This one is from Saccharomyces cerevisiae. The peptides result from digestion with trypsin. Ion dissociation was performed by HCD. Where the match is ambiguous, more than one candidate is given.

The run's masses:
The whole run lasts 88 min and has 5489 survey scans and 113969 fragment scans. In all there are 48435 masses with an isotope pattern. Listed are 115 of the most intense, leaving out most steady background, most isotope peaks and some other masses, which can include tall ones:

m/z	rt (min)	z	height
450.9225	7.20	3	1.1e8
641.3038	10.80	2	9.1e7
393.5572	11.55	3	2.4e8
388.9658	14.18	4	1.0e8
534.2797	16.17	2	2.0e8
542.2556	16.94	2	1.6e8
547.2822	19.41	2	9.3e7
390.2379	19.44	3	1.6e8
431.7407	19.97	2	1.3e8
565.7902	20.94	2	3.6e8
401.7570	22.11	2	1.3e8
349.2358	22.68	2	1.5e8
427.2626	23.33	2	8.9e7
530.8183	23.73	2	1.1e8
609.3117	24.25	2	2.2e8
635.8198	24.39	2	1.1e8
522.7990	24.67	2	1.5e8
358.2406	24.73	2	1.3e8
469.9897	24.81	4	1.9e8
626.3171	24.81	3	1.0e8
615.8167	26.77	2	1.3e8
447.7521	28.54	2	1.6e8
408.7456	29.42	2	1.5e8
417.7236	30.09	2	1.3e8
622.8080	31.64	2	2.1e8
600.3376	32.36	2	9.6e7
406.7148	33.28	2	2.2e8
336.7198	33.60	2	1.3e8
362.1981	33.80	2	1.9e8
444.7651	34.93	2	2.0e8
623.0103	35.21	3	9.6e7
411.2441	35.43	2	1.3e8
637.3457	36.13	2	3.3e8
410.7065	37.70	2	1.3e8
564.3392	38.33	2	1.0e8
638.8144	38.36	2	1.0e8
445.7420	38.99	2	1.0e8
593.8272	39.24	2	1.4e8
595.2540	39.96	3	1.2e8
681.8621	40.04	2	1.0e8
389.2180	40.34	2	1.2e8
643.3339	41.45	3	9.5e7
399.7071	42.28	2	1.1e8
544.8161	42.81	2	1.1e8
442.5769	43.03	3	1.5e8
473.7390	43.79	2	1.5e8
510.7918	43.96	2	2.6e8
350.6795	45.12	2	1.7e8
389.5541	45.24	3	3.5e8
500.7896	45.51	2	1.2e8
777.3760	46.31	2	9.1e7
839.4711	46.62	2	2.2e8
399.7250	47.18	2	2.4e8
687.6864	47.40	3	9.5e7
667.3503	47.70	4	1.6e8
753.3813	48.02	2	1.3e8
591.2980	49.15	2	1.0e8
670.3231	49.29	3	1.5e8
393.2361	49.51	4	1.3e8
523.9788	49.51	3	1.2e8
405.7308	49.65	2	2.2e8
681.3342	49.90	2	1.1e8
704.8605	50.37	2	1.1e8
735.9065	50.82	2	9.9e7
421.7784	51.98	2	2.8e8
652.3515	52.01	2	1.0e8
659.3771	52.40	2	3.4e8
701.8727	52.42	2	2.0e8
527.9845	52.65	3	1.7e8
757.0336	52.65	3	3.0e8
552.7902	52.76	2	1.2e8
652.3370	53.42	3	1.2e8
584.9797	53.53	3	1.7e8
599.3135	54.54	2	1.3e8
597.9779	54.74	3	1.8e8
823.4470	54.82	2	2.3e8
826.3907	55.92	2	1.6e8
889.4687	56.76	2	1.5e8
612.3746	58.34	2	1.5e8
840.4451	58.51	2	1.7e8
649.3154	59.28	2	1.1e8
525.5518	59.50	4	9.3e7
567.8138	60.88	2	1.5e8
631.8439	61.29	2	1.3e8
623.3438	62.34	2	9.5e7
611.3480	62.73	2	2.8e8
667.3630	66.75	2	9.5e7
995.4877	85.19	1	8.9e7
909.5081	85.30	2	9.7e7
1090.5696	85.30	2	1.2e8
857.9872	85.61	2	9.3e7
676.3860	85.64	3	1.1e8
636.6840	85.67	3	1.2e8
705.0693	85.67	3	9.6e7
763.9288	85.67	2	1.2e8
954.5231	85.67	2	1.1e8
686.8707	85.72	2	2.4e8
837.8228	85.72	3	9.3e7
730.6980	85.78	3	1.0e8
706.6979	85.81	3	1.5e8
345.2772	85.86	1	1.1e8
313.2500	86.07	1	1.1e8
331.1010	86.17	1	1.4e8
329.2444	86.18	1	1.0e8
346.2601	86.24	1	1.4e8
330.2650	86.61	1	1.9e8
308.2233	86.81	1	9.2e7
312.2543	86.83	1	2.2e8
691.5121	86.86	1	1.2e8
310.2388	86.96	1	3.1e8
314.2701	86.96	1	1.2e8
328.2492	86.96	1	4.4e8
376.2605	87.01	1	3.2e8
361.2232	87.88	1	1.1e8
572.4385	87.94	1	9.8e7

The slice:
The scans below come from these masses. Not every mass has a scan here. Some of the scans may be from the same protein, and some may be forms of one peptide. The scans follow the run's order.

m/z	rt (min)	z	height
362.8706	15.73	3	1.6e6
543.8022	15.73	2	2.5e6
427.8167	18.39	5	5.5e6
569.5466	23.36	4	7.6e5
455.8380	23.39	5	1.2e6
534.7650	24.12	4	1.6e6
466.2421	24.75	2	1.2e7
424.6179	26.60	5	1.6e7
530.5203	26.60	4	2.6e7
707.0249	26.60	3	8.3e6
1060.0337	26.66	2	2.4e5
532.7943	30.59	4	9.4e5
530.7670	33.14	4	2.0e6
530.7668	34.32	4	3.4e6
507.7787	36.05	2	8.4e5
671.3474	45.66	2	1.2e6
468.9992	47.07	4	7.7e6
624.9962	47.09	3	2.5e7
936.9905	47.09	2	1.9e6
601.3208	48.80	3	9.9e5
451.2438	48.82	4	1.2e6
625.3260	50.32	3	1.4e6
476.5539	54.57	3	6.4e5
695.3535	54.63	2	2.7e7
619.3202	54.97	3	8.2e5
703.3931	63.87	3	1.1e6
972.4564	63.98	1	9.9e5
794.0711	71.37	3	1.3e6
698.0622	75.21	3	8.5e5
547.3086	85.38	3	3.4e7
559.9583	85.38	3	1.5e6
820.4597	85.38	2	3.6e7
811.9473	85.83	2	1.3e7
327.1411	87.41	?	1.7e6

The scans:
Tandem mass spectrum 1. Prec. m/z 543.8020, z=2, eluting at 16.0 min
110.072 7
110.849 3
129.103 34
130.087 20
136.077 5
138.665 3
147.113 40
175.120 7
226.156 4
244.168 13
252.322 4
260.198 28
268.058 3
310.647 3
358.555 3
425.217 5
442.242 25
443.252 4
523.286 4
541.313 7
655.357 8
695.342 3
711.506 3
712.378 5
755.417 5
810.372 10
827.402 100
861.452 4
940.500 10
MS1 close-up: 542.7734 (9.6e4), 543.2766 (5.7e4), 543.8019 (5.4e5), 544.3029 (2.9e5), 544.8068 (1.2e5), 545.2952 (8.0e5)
Match: RGIDVNGDIK (near certain)
Protein: Dihydrolipoyl dehydrogenase, mitochondrial (LPD1, P09624)
Ions assigned:
- y1-H2O, 129.103
- y1-NH3, 130.087
- y1, 147.113
- y2, 260.198
- b4-NH3, 425.217
- b4, 442.242
- b5, 541.313
- b6, 655.357
- b7-NH3, 695.342
- b7, 712.378
- b8-NH3, 810.372
- b8, 827.402
- b9, 940.500

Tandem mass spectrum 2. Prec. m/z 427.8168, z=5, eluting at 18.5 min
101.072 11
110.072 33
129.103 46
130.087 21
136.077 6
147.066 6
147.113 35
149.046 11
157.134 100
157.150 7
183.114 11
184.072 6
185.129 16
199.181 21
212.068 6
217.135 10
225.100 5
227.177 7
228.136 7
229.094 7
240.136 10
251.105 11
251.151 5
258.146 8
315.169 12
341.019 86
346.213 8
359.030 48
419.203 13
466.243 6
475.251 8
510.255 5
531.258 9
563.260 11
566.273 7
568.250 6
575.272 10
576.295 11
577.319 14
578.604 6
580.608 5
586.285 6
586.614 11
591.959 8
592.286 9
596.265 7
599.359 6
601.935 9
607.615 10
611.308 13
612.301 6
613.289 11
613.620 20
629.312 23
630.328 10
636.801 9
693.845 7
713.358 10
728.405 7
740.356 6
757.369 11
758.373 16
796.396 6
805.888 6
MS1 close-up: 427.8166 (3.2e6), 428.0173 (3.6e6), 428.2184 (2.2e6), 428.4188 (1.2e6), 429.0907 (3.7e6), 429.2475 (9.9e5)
Match: ALLNNSHLFHQM[Oxidation]HTEAQK (likely) or ALLNNSHLYHQMHTEAQK (long shot)
Protein: Dihydrolipoyl dehydrogenase, mitochondrial (LPD1, P09624), if the peptide is right
Ions assigned for the first candidate:
- Imm-Q, 101.072
- Imm-H, 110.072
- y1-H2O, 129.103
- y1-NH3, 130.087
- y1, 147.113
- a2, 157.134
- b2, 185.129
- y2-NH3, 258.146
- y3, 346.213
- y4, 475.251
- y9-CH4SO++, 531.258
- y9++, 563.260
- y14+++, 575.272
- y5, 576.295
- y15+++, 613.289
- y15+++ isotope, 613.620
- y10++, 636.801
- y6, 713.358
- y7-CH4SO, 796.396

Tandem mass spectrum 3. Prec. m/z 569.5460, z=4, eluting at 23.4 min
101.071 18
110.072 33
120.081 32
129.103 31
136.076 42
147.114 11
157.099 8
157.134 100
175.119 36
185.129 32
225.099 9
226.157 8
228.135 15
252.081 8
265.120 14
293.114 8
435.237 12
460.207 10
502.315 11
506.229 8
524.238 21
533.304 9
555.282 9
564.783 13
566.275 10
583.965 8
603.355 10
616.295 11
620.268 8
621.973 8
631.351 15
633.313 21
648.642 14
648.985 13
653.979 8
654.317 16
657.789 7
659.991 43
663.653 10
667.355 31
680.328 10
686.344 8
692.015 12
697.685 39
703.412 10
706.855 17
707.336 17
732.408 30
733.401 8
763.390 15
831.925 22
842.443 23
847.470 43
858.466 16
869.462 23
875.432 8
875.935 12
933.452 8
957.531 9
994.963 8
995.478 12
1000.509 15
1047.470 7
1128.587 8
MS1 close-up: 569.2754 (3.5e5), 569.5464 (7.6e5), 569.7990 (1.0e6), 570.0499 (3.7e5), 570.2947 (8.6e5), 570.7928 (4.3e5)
Match: ALLNNSHLFHQMHTEAQKR (near certain)
Protein: Dihydrolipoyl dehydrogenase, mitochondrial (LPD1, P09624)
Ions assigned:
- Imm-Q, 101.071
- Imm-H, 110.072
- Imm-F, 120.081
- a2, 157.134
- y1, 175.119
- b2, 185.129
- int SH, 225.099
- int LN, 228.135
- y7++, 435.237
- y4, 502.315
- y9++, 564.783
- y14+++, 583.965
- y15+++, 621.973
- y5, 631.351
- y10++, 633.313
- y16+++, 659.991
- y17+++, 697.685
- y11++, 706.855
- y6, 732.408
- y12++, 763.390
- y13++, 831.925
- y7, 869.462
- y14++, 875.432
- y14++ isotope, 875.935
- y8, 1000.509

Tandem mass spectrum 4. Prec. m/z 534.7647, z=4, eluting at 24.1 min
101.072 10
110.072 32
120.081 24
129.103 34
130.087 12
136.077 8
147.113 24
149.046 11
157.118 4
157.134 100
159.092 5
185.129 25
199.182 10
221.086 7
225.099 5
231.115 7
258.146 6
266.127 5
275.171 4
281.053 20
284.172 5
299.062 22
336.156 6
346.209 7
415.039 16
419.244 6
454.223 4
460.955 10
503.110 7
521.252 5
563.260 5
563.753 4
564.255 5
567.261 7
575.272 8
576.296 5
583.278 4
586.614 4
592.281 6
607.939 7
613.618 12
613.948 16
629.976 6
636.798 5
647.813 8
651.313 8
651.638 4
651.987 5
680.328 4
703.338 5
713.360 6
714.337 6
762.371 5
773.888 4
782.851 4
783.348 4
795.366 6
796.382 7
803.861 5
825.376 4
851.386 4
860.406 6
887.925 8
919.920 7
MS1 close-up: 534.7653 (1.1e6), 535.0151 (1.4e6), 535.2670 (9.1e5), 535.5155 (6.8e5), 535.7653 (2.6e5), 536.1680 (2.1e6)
Match: ALLNN[Deamidated]SHLFHQM[Oxidation]HTEAQK (toss-up) or ALLN[Deamidated]NSHLFHQM[Oxidation]HTEAQK (toss-up)
Protein: Dihydrolipoyl dehydrogenase, mitochondrial (LPD1, P09624)
Ions assigned for the first candidate:
- Imm-Q, 101.072
- Imm-H, 110.072
- Imm-F, 120.081
- y1-H2O, 129.103
- y1-NH3, 130.087
- y1, 147.113
- a2, 157.134
- b2, 185.129
- int SH, 225.099
- y2-NH3, 258.146
- int HQ, 266.127
- y2, 275.171
- y3, 346.209
- y9++, 563.260
- y5, 576.296
- y15+++, 613.618
- y15+++ isotope, 613.948
- y10++, 636.798
- y16+++, 651.313
- b12-H2O++, 703.338
- y6, 713.360
- y13-H2O++, 796.382
- y7, 860.406
- y15-CH4SO++, 887.925
- y15++, 919.920

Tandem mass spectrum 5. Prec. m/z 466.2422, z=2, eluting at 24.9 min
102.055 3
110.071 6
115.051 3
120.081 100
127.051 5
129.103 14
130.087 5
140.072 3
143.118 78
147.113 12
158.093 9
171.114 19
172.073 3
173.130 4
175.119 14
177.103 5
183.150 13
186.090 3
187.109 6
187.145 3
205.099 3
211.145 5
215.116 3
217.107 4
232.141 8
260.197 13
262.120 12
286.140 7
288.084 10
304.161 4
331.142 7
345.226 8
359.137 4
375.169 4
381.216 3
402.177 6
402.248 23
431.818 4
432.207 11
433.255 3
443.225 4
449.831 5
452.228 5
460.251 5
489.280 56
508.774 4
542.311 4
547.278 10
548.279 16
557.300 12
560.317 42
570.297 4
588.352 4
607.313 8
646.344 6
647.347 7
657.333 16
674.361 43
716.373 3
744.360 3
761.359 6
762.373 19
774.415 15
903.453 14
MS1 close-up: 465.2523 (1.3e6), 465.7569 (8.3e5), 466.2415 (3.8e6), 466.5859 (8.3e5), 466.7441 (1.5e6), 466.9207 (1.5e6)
Match: GIDVN[Deamidated]GDIK (likely)
Protein: Dihydrolipoyl dehydrogenase, mitochondrial (LPD1, P09624), if the peptide is right
Ions assigned:
- y1-H2O, 129.103
- y1-NH3, 130.087
- a2, 143.118
- y1, 147.113
- b2, 171.114
- y2, 260.197
- b3, 286.140
- int N[Deamidated]GD, 288.084
- y5, 547.278
- y6, 646.344
- y7, 761.359

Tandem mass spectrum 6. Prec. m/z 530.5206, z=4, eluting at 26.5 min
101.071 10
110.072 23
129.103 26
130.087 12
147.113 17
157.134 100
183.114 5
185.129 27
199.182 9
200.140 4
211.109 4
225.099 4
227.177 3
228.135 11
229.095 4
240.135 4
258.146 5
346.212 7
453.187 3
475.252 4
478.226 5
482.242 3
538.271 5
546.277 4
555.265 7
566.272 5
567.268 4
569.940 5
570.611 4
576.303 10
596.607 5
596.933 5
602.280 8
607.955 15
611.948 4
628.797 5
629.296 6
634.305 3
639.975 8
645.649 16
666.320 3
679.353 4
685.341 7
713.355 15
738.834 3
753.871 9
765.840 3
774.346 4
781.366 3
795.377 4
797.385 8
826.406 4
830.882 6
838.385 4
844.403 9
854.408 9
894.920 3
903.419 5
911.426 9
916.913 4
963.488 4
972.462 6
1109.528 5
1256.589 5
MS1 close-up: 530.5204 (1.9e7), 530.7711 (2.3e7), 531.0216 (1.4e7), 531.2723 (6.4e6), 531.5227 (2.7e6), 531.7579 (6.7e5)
Compared with scan 3, the neutral mass is about 156.10 Da lighter. Shared peaks include scan 3's b2. Shifted by that mass: that scan's y4 to 346.212 (y3 here), y5 to 475.252 (y4 here), y6 to 576.303 (y5 here), y7 to 713.355 (y6 here), y8 to 844.403 (y7 here).
Match: ALLNNSHLFHQMHTEAQK (near certain)
Protein: Dihydrolipoyl dehydrogenase, mitochondrial (LPD1, P09624)
Ions assigned:
- Imm-Q, 101.071
- Imm-H, 110.072
- y1-H2O, 129.103
- y1-NH3, 130.087
- y1, 147.113
- a2, 157.134
- b2, 185.129
- int LL-CO, 199.182
- int LN-CO, 200.140
- int SH, 225.099
- int LL, 227.177
- int LN, 228.135
- int NN, 229.095
- y2-NH3, 258.146
- y3, 346.212
- int NNSH, 453.187
- y4, 475.252
- y8-NH3++, 478.226
- y9++, 555.265
- y14+++, 569.940
- y5, 576.303
- y15+++, 607.955
- y10++, 628.797
- y10++ isotope, 629.296
- y16+++, 645.649
- y11++, 685.341
- y6, 713.355
- y12++, 753.871
- y13++, 797.385
- y7, 844.403
- y14++, 854.408
- y15++, 911.426
- y8, 972.462
- y9, 1109.528
- y10, 1256.589

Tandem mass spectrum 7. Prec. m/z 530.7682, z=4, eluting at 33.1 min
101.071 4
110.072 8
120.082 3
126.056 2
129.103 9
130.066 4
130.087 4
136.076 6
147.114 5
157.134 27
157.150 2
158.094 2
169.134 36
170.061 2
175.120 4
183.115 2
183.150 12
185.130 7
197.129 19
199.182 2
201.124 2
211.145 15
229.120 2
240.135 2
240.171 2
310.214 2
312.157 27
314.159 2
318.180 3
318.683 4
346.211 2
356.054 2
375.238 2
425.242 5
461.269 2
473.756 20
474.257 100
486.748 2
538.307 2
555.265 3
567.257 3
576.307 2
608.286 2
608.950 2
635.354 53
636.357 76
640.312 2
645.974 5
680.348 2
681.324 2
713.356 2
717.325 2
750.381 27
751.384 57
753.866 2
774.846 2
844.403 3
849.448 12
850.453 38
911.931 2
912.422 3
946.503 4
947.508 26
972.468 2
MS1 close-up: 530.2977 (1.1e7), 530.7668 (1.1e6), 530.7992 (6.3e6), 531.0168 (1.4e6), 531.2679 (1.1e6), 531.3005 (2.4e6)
Match: ALLN[Deamidated]NSHLFHQMHTEAQK (toss-up) or ALLNN[Deamidated]SHLFHQMHTEAQK (toss-up) or ALLNNSHLFHQMHTEAQK at M+1 (long shot)
Protein: Dihydrolipoyl dehydrogenase, mitochondrial (LPD1, P09624)
Ions assigned for the first candidate:
- Imm-Q, 101.071
- Imm-H, 110.072
- Imm-F, 120.082
- y1-H2O, 129.103
- y1-NH3, 130.087
- y1, 147.114
- a2, 157.134
- b2, 185.130
- y4-H2O++, 229.120
- y3, 346.211
- y9++, 555.265
- y5, 576.307
- y15+++, 608.286
- y16+++, 645.974
- y6, 713.356
- b7, 751.384
- y12++, 753.866
- y7, 844.403
- y15++, 911.931
- y8, 972.468

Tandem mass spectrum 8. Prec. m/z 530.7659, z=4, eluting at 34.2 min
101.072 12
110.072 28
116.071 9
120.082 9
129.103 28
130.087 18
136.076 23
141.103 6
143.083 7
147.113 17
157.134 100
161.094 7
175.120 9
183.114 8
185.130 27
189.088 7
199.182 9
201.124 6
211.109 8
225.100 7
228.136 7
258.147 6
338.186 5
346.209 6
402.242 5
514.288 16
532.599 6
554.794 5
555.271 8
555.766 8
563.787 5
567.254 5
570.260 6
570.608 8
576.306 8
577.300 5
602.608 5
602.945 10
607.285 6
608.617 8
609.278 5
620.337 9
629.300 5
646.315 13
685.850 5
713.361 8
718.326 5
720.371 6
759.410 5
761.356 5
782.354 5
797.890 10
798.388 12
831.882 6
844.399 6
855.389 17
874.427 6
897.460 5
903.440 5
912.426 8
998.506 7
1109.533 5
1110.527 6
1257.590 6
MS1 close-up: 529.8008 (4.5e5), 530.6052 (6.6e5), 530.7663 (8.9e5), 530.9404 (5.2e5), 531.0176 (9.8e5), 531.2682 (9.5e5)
Match: ALLN[Deamidated]NSHLFHQMHTEAQK (toss-up) or ALLNN[Deamidated]SHLFHQMHTEAQK (toss-up) or ALLNNSHLFHQ[Deamidated]MHTEAQK (long shot)
Protein: Dihydrolipoyl dehydrogenase, mitochondrial (LPD1, P09624)
Ions assigned for the first candidate:
- Imm-Q, 101.072
- Imm-H, 110.072
- Imm-F, 120.082
- y1-H2O, 129.103
- y1-NH3, 130.087
- y1, 147.113
- a2, 157.134
- b2, 185.130
- y2-NH3, 258.147
- int SHL, 338.186
- y3, 346.209
- y9++, 555.271
- y5, 576.306
- y6, 713.361
- y7, 844.399
- y9, 1109.533

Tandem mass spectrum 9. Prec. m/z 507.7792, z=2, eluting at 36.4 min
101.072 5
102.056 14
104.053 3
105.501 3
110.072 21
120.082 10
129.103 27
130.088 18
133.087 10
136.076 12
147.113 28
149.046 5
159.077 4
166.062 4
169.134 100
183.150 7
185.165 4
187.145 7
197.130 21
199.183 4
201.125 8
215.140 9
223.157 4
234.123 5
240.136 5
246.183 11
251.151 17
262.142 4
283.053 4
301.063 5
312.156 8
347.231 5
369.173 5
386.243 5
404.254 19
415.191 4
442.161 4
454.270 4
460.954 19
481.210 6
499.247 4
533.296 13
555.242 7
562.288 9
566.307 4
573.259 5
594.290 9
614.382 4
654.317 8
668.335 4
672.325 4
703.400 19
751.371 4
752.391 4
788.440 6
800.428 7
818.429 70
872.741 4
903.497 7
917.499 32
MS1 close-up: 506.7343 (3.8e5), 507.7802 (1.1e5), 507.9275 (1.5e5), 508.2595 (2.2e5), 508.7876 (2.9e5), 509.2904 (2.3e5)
Match: PVDGLEGTVK (near certain)
Protein: Dihydrolipoyl dehydrogenase, mitochondrial (LPD1, P09624)
Ions assigned:
- Imm-E, 102.056
- y1-H2O, 129.103
- y1-NH3, 130.088
- y1, 147.113
- int GT, 159.077
- a2, 169.134
- b2, 197.130
- int TV, 201.125
- y2, 246.183
- b3, 312.156
- y3, 347.231
- b4, 369.173
- y4-H2O, 386.243
- y4, 404.254
- y5, 533.296
- b7, 668.335
- y7, 703.400
- b8-H2O, 751.371
- y8-H2O, 800.428
- y8, 818.429
- y9, 917.499

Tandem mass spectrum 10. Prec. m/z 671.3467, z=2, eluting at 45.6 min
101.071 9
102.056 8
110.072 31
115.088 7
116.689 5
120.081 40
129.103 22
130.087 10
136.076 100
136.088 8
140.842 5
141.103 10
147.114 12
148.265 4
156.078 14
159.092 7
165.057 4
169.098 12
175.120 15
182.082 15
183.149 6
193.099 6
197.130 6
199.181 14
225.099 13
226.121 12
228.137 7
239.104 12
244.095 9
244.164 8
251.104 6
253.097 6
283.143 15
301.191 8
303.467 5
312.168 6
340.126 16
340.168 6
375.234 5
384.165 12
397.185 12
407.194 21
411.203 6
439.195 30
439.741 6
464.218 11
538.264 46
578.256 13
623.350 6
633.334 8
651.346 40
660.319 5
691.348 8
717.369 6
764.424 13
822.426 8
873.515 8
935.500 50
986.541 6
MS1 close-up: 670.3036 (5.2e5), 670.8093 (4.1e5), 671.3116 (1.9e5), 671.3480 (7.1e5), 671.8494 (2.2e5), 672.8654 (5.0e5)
Match: SHDVVIIGGGPAGY (near certain)
Protein: Dihydrolipoyl dehydrogenase, mitochondrial (LPD1, P09624)
Ions assigned:
- Imm-H, 110.072
- Imm-Y, 136.076
- int PA-CO, 141.103
- int PA, 169.098
- y1, 182.082
- b2, 225.099
- int GPA, 226.121
- int IGG, 228.137
- y2, 239.104
- int HD, 253.097
- int GGPA, 283.143
- b3, 340.126
- y4, 407.194
- a4, 411.203
- b4, 439.195
- b9++, 439.741
- y5, 464.218
- b5, 538.264
- y7, 578.256
- a6, 623.350
- b6-H2O, 633.334
- b6, 651.346
- y8, 691.348
- b7, 764.424
- b10, 935.500

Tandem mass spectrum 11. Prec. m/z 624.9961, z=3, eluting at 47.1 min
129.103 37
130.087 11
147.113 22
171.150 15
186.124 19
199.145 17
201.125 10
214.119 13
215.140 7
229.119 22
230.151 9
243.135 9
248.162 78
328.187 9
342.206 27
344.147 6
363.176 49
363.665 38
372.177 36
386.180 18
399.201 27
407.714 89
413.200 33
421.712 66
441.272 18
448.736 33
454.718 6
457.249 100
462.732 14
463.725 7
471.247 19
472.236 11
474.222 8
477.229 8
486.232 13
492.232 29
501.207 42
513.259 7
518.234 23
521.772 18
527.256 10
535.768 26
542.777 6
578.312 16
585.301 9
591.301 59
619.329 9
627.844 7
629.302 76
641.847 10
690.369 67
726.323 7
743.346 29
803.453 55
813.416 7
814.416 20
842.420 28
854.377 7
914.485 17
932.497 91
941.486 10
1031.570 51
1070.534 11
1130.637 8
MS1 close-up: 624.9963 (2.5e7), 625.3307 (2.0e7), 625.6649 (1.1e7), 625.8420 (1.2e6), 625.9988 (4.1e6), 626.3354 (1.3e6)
Match: RNDDKNVVEIVVEDTK (near certain)
Protein: Dihydrolipoyl dehydrogenase, mitochondrial (LPD1, P09624)
Ions assigned:
- y1-H2O, 129.103
- y1-NH3, 130.087
- y1, 147.113
- int VV-CO, 171.150
- int NV-CO, 186.124
- int VV, 199.145
- int VE-CO, 201.125
- int NV, 214.119
- int EI-CO, 215.140
- int VE, 229.119
- y2-H2O, 230.151
- int EI, 243.135
- y2, 248.162
- int VVE, 328.187
- int VEI, 342.206
- int VED, 344.147
- b6-H2O++, 363.176
- b6-NH3++, 363.665
- b6++, 372.177
- b3, 386.180
- b7-NH3++, 413.200
- b7++, 421.712
- int VVEI, 441.272
- b8-NH3++, 462.732
- b8++, 471.247
- y4-H2O, 474.222
- y4, 492.232
- b4, 501.207
- b9-NH3++, 527.256
- b9++, 535.768
- y5, 591.301
- b5, 629.302
- b11++, 641.847
- y6, 690.369
- b6-NH3, 726.323
- b6, 743.346
- y7, 803.453
- b14++, 813.416
- a7, 814.416
- b7, 842.420
- y8-H2O, 914.485
- y8, 932.497
- b8, 941.486
- y9, 1031.570
- b9, 1070.534
- y10, 1130.637

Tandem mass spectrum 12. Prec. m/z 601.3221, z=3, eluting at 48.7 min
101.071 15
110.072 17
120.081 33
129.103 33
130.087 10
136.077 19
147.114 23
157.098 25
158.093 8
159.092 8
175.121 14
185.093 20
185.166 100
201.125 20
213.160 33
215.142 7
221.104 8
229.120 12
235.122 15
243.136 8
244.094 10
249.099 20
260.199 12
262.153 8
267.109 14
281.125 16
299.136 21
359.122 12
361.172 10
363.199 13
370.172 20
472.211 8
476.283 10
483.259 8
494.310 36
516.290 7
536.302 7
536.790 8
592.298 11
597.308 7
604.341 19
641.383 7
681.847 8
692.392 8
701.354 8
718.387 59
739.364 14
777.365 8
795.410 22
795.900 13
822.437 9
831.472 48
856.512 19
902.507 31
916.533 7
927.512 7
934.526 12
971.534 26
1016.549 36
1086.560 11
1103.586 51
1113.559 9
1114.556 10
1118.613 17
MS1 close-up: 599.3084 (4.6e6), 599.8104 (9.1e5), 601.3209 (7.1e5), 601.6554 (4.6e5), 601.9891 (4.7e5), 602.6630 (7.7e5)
Match: LVIDDQFN[Deamidated]SKFPHIK (near certain)
Protein: Dihydrolipoyl dehydrogenase, mitochondrial (LPD1, P09624)
Ions assigned:
- Imm-Q, 101.071
- Imm-H, 110.072
- Imm-F, 120.081
- y1-H2O, 129.103
- y1-NH3, 130.087
- y1, 147.114
- a2, 185.166
- b2, 213.160
- y2, 260.199
- int DDQ, 359.122
- int IDDQ, 472.211
- y4, 494.310
- y5, 641.383
- y13++, 795.410
- y7, 856.512
- y8, 971.534
- y9, 1118.613

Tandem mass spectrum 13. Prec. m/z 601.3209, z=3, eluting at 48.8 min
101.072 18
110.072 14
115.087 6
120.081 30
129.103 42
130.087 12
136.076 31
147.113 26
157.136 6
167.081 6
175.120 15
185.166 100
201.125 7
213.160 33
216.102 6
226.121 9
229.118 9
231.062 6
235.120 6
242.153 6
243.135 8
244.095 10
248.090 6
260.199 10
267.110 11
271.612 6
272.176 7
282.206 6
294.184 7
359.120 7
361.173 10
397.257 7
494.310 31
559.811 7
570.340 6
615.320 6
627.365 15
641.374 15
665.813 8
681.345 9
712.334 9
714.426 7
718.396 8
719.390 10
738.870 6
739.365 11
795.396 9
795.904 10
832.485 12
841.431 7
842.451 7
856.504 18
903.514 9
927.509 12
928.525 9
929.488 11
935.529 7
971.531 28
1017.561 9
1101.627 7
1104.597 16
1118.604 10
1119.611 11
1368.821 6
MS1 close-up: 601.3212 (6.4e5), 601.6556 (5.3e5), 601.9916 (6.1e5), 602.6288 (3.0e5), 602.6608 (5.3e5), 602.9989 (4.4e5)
The same precursor as scan 12 and at about the same time. Shared peaks include that scan's y1, y2, y4, y5, y7, y8, y9 and y13++.
Match: LVIDDQFN[Deamidated]SKFPHIK (near certain)
Protein: Dihydrolipoyl dehydrogenase, mitochondrial (LPD1, P09624)
Ions assigned:
- Imm-Q, 101.072
- Imm-H, 110.072
- Imm-F, 120.081
- y1-H2O, 129.103
- y1-NH3, 130.087
- y1, 147.113
- a2, 185.166
- int ID-CO, 201.125
- b2, 213.160
- int ID, 229.118
- int DD, 231.062
- int PH, 235.120
- int DQ, 244.095
- y2, 260.199
- int DDQ, 359.120
- y3, 397.257
- y4, 494.310
- y9++, 559.811
- y10-NH3++, 615.320
- y5, 641.374
- y11++, 681.345
- y12++, 738.870
- y13++, 795.396
- y13++ isotope, 795.904
- y7, 856.504
- y8, 971.531
- y9, 1118.604
- y9 isotope, 1119.611

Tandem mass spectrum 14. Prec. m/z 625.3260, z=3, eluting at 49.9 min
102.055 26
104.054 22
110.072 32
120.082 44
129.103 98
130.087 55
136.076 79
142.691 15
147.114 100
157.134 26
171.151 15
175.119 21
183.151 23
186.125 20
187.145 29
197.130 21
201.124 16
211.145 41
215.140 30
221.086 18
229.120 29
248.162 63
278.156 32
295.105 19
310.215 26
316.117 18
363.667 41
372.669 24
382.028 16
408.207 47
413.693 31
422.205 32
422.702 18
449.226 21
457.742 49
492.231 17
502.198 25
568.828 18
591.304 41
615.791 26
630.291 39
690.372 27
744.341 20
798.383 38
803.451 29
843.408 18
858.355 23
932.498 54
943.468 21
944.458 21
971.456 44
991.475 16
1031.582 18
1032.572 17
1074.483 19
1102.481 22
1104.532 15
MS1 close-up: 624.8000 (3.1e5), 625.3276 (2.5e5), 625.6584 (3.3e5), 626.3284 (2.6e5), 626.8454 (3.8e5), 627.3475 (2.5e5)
Against scan 11, this peptide measures about 0.99 Da heavier. Recurring here: scan 11's y1, y2, y4, y5, y6, y7, y8 and y9. Moved by the same mass, divided by the ion's charge: scan 11's b4 to 502.198, b5 to 630.291, b6 to 744.341, b6++ to 372.669, b7 to 843.408.
Match: RN[Deamidated]DDKNVVEIVVEDTK (very likely)
Protein: Dihydrolipoyl dehydrogenase, mitochondrial (LPD1, P09624)
Ions assigned:
- Imm-E, 102.055
- y1-H2O, 129.103
- y1-NH3, 130.087
- y1, 147.114
- y2, 248.162
- b6-H2O++, 363.667
- b6++, 372.669
- b7-NH3++, 413.693
- b7++, 422.205
- y8-H2O++, 457.742
- y4, 492.231
- b4, 502.198
- y5, 591.304
- b5, 630.291
- y6, 690.372
- b6, 744.341
- y7, 803.451
- b7, 843.408
- y8, 932.498
- y9, 1031.582

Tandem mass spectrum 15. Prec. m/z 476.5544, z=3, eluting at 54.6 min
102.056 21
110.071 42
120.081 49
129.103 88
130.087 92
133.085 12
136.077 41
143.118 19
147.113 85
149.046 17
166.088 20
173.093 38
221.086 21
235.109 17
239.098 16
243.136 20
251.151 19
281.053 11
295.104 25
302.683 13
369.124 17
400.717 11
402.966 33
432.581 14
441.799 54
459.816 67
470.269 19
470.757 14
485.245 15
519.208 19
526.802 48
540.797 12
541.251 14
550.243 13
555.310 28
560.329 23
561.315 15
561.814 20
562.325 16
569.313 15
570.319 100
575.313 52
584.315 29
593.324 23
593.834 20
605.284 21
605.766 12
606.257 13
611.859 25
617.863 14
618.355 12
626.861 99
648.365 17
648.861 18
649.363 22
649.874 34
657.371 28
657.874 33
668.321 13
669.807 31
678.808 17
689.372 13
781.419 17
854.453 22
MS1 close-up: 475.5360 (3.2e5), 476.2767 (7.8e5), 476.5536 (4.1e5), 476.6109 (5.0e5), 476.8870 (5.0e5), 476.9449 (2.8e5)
Match: no confident match

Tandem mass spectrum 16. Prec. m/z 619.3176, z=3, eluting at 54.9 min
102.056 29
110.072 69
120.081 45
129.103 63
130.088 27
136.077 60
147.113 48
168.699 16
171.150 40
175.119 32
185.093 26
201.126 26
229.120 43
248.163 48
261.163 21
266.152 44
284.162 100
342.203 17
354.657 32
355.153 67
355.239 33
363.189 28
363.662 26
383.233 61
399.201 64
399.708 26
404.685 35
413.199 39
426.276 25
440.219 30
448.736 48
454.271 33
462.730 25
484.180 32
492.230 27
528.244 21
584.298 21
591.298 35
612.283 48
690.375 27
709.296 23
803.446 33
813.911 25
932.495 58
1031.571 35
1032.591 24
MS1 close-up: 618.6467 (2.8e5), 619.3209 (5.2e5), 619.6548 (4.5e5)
Against scan 11, the neutral mass is about 17.04 Da lighter. Recurring here: scan 11's y1, y2, y4, y5, y6, y7, y8 and y9. Shifted by that mass, divided by the ion's charge: scan 11's b4 to 484.180, b6++ to 363.662, b7++ to 413.199, b8++ to 462.730.
Match: RN[Ammonia-loss]DDKNVVEIVVEDTK (likely)
Protein: Dihydrolipoyl dehydrogenase, mitochondrial (LPD1, P09624), if the peptide is right
Ions assigned:
- Imm-E, 102.056
- y1-H2O, 129.103
- y1-NH3, 130.088
- y1, 147.113
- int VE-CO, 201.126
- int VE, 229.120
- y2, 248.163
- int VEI, 342.203
- b6-H2O++, 354.657
- b6-NH3++, 355.153
- y3, 363.189
- b6++, 363.662
- b7-NH3++, 404.685
- b7++, 413.199
- b8++, 462.730
- b4, 484.180
- y4, 492.230
- y5, 591.298
- b5, 612.283
- y6, 690.375
- b6-NH3, 709.296
- y7, 803.446
- y8, 932.495
- y9, 1031.571

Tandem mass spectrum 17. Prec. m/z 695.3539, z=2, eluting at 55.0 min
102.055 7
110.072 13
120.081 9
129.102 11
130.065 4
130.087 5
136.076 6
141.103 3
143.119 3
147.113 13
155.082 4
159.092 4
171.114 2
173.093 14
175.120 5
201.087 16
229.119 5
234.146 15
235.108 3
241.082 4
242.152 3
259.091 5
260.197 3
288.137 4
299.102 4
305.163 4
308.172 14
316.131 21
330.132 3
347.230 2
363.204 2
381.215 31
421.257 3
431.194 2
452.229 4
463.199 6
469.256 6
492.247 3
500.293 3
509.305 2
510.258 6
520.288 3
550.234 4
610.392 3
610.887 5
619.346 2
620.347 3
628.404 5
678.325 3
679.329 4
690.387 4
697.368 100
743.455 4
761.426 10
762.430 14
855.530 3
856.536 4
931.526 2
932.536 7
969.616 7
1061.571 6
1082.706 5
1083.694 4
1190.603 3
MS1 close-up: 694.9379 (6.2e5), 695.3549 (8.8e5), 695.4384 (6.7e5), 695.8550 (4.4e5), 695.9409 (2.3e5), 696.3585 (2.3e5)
Match: AEEEGIAAVEMLK (near certain)
Protein: Dihydrolipoyl dehydrogenase, mitochondrial (LPD1, P09624)
Ions assigned:
- Imm-E, 102.055
- y1-H2O, 129.102
- y1-NH3, 130.087
- y1, 147.113
- a2, 173.093
- b2, 201.087
- int GIA, 242.152
- y2, 260.197
- b3, 330.132
- y7++, 381.215
- int AVEM, 431.194
- y4, 520.288
- y5, 619.346
- y6, 690.387
- y7, 761.426
- y9, 931.526

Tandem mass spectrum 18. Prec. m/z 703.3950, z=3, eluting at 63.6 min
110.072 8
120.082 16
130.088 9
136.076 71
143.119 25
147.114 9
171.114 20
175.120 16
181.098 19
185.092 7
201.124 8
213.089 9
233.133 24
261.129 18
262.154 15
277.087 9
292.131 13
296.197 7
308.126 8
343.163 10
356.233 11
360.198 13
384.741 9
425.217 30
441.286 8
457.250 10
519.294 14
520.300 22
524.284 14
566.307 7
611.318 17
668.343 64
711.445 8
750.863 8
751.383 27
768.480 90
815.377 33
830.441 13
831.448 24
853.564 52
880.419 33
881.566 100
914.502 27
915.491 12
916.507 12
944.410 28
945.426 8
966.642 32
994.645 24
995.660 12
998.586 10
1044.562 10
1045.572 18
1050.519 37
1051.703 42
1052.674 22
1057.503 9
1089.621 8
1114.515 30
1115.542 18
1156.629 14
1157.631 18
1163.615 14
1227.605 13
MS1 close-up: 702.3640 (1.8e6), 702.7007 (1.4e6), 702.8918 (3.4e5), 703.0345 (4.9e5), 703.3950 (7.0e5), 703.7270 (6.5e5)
Match: RLTIIGGGIIGLEM[Oxidation]GSVYSR (near certain)
Protein: Dihydrolipoyl dehydrogenase, mitochondrial (LPD1, P09624)
Ions assigned:
- Imm-Y, 136.076
- int IG-CO, 143.119
- int IG, 171.114
- y1, 175.120
- y2, 262.154
- int EM[Oxidation], 277.087
- b7++, 356.233
- b8++, 384.741
- y3, 425.217
- b9++, 441.286
- y4, 524.284
- y5, 611.318
- y6, 668.343
- b7, 711.445
- y7-CH4SO, 751.383
- b8, 768.480
- y7, 815.377
- a9, 853.564
- y8-CH4SO, 880.419
- b9, 881.566
- b18-NH3++, 915.491
- y8, 944.410
- b10, 994.645
- y9, 1057.503
- y10, 1114.515
- y11-CH4SO, 1163.615
- y11, 1227.605

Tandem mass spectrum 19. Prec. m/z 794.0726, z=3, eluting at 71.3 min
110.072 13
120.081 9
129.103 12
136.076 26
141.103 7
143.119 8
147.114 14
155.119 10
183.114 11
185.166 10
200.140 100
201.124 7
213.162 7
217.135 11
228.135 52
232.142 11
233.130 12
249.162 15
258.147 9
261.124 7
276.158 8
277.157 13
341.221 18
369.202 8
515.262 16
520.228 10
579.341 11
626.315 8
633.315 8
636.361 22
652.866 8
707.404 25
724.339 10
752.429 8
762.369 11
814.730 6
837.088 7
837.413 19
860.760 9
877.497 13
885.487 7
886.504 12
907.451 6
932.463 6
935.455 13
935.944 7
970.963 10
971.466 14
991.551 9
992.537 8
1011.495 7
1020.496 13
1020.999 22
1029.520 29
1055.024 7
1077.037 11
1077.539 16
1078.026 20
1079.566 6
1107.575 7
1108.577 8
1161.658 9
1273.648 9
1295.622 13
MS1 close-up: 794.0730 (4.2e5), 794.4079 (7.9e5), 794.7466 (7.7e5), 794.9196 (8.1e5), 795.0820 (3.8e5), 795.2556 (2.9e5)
Match: NIIVATGSEVTPFPGIEIDEEK plus a sodium ion in place of a proton (+21.982 Da), site not determined (very likely)
Protein: Dihydrolipoyl dehydrogenase, mitochondrial (LPD1, P09624)
Ions assigned:
- Imm-F, 120.081
- y1-H2O, 129.103
- y1, 147.114
- int VT-H2O, 183.114
- int IV-CO, 185.166
- a2, 200.140
- int VT, 201.124
- int IV, 213.162
- b2, 228.135
- y2-H2O, 258.147
- y2, 276.158
- b3, 341.221
- y9++, 515.262
- y4, 520.228
- y5, 633.315
- b9, 907.451
- y8, 932.463
- y17++, 935.455
- y18++, 970.963
- y18++ isotope, 971.466
- y9-H2O, 1011.495
- y19++, 1020.496
- y19++ isotope, 1020.999
- y9, 1029.520
- y20++, 1077.037
- y20++ isotope, 1077.539
- b11, 1107.575
- b11 isotope, 1108.577
- y11, 1273.648

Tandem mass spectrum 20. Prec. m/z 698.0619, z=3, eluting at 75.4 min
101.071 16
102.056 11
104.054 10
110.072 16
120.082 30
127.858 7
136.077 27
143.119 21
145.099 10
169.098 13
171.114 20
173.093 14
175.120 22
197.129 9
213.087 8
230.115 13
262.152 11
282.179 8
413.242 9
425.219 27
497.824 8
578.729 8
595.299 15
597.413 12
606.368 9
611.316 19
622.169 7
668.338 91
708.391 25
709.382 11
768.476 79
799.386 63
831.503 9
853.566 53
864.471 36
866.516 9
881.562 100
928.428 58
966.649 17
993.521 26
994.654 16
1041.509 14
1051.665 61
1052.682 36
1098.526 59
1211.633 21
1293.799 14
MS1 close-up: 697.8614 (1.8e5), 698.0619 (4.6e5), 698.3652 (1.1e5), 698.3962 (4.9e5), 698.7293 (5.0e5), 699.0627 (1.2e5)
Compared with scan 18, the neutral mass is about 16.00 Da lighter. Recurring here: that scan's b8, b9, b10, y1, y2, y3, y5 and y6. Shifted by that mass: scan 18's y7 to 799.386, y8 to 928.428, y9 to 1041.509, y10 to 1098.526, y11 to 1211.633.
Match: RLTIIGGGIIGLEMGSVYSR (near certain)
Protein: Dihydrolipoyl dehydrogenase, mitochondrial (LPD1, P09624)
Ions assigned:
- Imm-E, 102.056
- Imm-M, 104.054
- Imm-Y, 136.077
- int IG-CO, 143.119
- int IG, 171.114
- y1, 175.120
- y2, 262.152
- int IGLE, 413.242
- y3, 425.219
- b10++, 497.824
- b5, 597.413
- y5, 611.316
- y6, 668.338
- b8, 768.476
- y7, 799.386
- a9, 853.566
- b9, 881.562
- y8, 928.428
- a10, 966.649
- b10, 994.654
- y9, 1041.509
- b11, 1051.665
- y10, 1098.526
- y11, 1211.633
- b13, 1293.799

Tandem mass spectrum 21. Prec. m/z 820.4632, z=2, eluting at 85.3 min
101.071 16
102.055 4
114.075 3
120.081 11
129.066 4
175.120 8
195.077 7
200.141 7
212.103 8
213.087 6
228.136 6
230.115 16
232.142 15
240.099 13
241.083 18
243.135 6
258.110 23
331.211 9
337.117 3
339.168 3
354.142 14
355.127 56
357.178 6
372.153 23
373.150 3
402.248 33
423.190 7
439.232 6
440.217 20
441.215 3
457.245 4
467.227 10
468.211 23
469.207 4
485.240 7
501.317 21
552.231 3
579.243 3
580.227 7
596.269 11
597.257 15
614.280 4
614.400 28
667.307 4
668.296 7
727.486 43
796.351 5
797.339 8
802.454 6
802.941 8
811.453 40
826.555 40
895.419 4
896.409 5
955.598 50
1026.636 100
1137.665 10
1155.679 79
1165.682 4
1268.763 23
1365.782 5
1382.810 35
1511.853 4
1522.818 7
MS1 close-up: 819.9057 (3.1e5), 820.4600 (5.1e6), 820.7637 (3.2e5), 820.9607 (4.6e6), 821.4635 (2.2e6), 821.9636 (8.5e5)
Match: QENLEAEVLLVAVGR (very likely)
Protein: Dihydrolipoyl dehydrogenase, mitochondrial (LPD1, P09624)
Ions assigned:
- a1, 101.071
- Imm-E, 102.055
- y1, 175.120
- int NL-CO, 200.141
- int NL, 228.136
- a2, 230.115
- y2, 232.142
- b2-H2O, 240.099
- b2-NH3, 241.083
- int LE, 243.135
- b2, 258.110
- y3, 331.211
- int ENL-H2O, 339.168
- b3-H2O, 354.142
- b3-NH3, 355.127
- int ENL, 357.178
- b3, 372.153
- y4, 402.248
- a4, 457.245
- b4-H2O, 467.227
- b4-NH3, 468.211
- b4, 485.240
- y5, 501.317
- b5-H2O, 596.269
- b5-NH3, 597.257
- b5, 614.280
- y6, 614.400
- b6-H2O, 667.307
- b6-NH3, 668.296
- y7, 727.486
- b7-H2O, 796.351
- b7-NH3, 797.339
- parent-H2O++, 811.453
- y8, 826.555
- b8-H2O, 895.419
- b8-NH3, 896.409
- y9, 955.598
- y10, 1026.636
- y11-H2O, 1137.665
- y11, 1155.679
- y12, 1268.763
- y13-NH3, 1365.782
- y13, 1382.810
- y14, 1511.853

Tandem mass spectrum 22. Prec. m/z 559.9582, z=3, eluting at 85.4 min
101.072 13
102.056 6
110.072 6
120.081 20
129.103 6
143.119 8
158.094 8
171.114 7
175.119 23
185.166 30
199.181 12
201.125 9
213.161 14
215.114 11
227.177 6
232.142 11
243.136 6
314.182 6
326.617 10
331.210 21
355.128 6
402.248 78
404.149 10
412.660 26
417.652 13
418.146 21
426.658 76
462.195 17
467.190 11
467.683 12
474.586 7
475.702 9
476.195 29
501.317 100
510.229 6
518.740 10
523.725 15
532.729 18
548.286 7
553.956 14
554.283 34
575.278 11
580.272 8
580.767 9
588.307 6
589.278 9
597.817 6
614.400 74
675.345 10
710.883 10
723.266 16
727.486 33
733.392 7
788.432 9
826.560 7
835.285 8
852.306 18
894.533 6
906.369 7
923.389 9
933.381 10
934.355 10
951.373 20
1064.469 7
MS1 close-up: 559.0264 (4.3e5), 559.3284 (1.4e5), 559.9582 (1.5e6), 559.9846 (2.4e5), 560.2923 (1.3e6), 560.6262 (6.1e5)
Relative to scan 21, the neutral mass is about 37.94 Da heavier. Recurring here: that scan's y1, y2, y3, y4, y5, y6, y7 and y8.
Match: QENLEAEVLLVAVGR + a calcium ion in place of two protons (+37.947 Da) (site open) (very likely)
Protein: Dihydrolipoyl dehydrogenase, mitochondrial (LPD1, P09624)
Ions assigned:
- a1, 101.072
- Imm-E, 102.056
- int VA-CO, 143.119
- y1-NH3, 158.094
- int VA, 171.114
- y1, 175.119
- int VL-CO, 185.166
- int LL-CO, 199.181
- int VL, 213.161
- y2-NH3, 215.114
- int LL, 227.177
- y2, 232.142
- y3-NH3, 314.182
- y3, 331.210
- b3-NH3, 355.128
- y4, 402.248
- y5, 501.317
- parent-H2O+++, 553.956
- parent-NH3+++, 554.283
- y11-H2O++, 588.307
- y6, 614.400
- y13++, 710.883
- b6, 723.266
- y7, 727.486
- y8, 826.560
- b7-NH3, 835.285
- b7, 852.306
- a8, 923.389
- b8-H2O, 933.381
- b8-NH3, 934.355
- b8, 951.373
- b9, 1064.469

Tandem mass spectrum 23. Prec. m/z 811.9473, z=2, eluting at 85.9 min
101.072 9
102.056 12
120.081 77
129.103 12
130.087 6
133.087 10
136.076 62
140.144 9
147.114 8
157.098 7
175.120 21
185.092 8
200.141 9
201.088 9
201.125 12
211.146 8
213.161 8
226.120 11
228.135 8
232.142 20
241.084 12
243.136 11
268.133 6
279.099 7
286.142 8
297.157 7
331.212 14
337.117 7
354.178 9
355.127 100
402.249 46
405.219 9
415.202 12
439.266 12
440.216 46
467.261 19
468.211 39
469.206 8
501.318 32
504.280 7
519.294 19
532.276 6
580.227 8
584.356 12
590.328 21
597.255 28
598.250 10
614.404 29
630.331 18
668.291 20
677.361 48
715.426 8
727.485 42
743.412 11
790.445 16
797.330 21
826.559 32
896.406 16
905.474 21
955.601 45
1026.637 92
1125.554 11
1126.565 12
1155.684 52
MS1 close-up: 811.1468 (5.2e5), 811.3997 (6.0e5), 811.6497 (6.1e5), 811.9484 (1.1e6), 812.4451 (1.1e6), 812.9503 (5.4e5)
Relative to scan 21, the neutral mass is about 17.03 Da lighter. Recurring here: that scan's y4, y5, y6, y7, y8, y9, y10 and y11. Moved by the same mass: scan 21's b2 to 241.084, b3 to 355.127, b4 to 468.211, b5 to 597.255.
Match: [Gln->pyro-Glu]-QENLEAEVLLVAVGR (near certain)
Protein: Dihydrolipoyl dehydrogenase, mitochondrial (LPD1, P09624)
Ions assigned:
- Imm-Q, 101.072
- Imm-E, 102.056
- int VG-CO, 129.103
- int VG, 157.098
- y1, 175.120
- int NL-CO, 200.141
- int EA, 201.088
- int VL, 213.161
- int NL, 228.135
- y2, 232.142
- b2, 241.084
- int LE, 243.136
- y3, 331.212
- b3-H2O, 337.117
- b3, 355.127
- y4, 402.249
- a4, 440.216
- b4, 468.211
- y5, 501.318
- b5-NH3, 580.227
- b5, 597.255
- y6, 614.404
- b6, 668.291
- y7, 727.485
- b7, 797.330
- y8, 826.559
- b8, 896.406
- y9, 955.601
- y10, 1026.637
- y11, 1155.684

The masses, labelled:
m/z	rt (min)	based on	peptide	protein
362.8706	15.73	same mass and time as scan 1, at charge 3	RGIDVNGDIK	LPD1
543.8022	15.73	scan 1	RGIDVNGDIK	LPD1
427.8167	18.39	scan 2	ALLNNSHLFHQM[Oxidation]HTEAQK (uncertain)	LPD1, if the peptide is right
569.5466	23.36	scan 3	ALLNNSHLFHQMHTEAQKR	LPD1
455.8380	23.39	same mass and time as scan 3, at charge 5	ALLNNSHLFHQMHTEAQKR	LPD1
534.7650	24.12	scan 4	ALLNN[Deamidated]SHLFHQM[Oxidation]HTEAQK (site uncertain)	LPD1
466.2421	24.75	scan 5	GIDVN[Deamidated]GDIK (uncertain)	LPD1, if the peptide is right
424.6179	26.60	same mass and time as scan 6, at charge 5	ALLNNSHLFHQMHTEAQK	LPD1
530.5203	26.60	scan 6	ALLNNSHLFHQMHTEAQK	LPD1
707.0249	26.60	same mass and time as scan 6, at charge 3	ALLNNSHLFHQMHTEAQK	LPD1
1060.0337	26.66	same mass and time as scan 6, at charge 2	ALLNNSHLFHQMHTEAQK	LPD1
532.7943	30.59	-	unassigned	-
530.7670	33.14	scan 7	ALLN[Deamidated]NSHLFHQMHTEAQK (modification uncertain)	LPD1
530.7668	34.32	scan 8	ALLN[Deamidated]NSHLFHQMHTEAQK (site uncertain)	LPD1
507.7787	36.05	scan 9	PVDGLEGTVK	LPD1
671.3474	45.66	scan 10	SHDVVIIGGGPAGY	LPD1
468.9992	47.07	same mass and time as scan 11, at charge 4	RNDDKNVVEIVVEDTK	LPD1
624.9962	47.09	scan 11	RNDDKNVVEIVVEDTK	LPD1
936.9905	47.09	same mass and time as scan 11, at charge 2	RNDDKNVVEIVVEDTK	LPD1
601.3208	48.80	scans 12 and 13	LVIDDQFN[Deamidated]SKFPHIK	LPD1
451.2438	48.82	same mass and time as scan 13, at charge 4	LVIDDQFN[Deamidated]SKFPHIK	LPD1
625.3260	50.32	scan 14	RN[Deamidated]DDKNVVEIVVEDTK	LPD1
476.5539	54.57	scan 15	unassigned	-
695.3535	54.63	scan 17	AEEEGIAAVEMLK	LPD1
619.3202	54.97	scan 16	RN[Ammonia-loss]DDKNVVEIVVEDTK (uncertain)	LPD1, if the peptide is right
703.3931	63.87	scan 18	RLTIIGGGIIGLEM[Oxidation]GSVYSR	LPD1
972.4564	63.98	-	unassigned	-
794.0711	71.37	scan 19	NIIVATGSEVTPFPGIEIDEEK and a sodium ion in place of a proton (+21.982 Da), position not fixed by the fragments	LPD1
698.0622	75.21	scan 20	RLTIIGGGIIGLEMGSVYSR	LPD1
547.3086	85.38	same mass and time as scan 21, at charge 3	QENLEAEVLLVAVGR	LPD1
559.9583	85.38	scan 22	QENLEAEVLLVAVGR plus a calcium ion in place of two protons (+37.947 Da), site not determined	LPD1
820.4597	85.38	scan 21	QENLEAEVLLVAVGR	LPD1
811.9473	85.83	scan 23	[Gln->pyro-Glu]-QENLEAEVLLVAVGR	LPD1
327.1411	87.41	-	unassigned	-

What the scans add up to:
- Scans 1, 3, 4, 6, 7, 8, 9, 10, 11, 12, 13, 14, 17, 18, 19, 20, 21, 22 and 23: 11 peptides of Dihydrolipoyl dehydrogenase, mitochondrial (LPD1, P09624). These scans cover residues 26-39, 75-102, 151-160, 169-190, 206-225, 273-288, 292-306, 328-342 and 357-369 of its 499 residues. Scans 2, 5 and 16 may belong here too.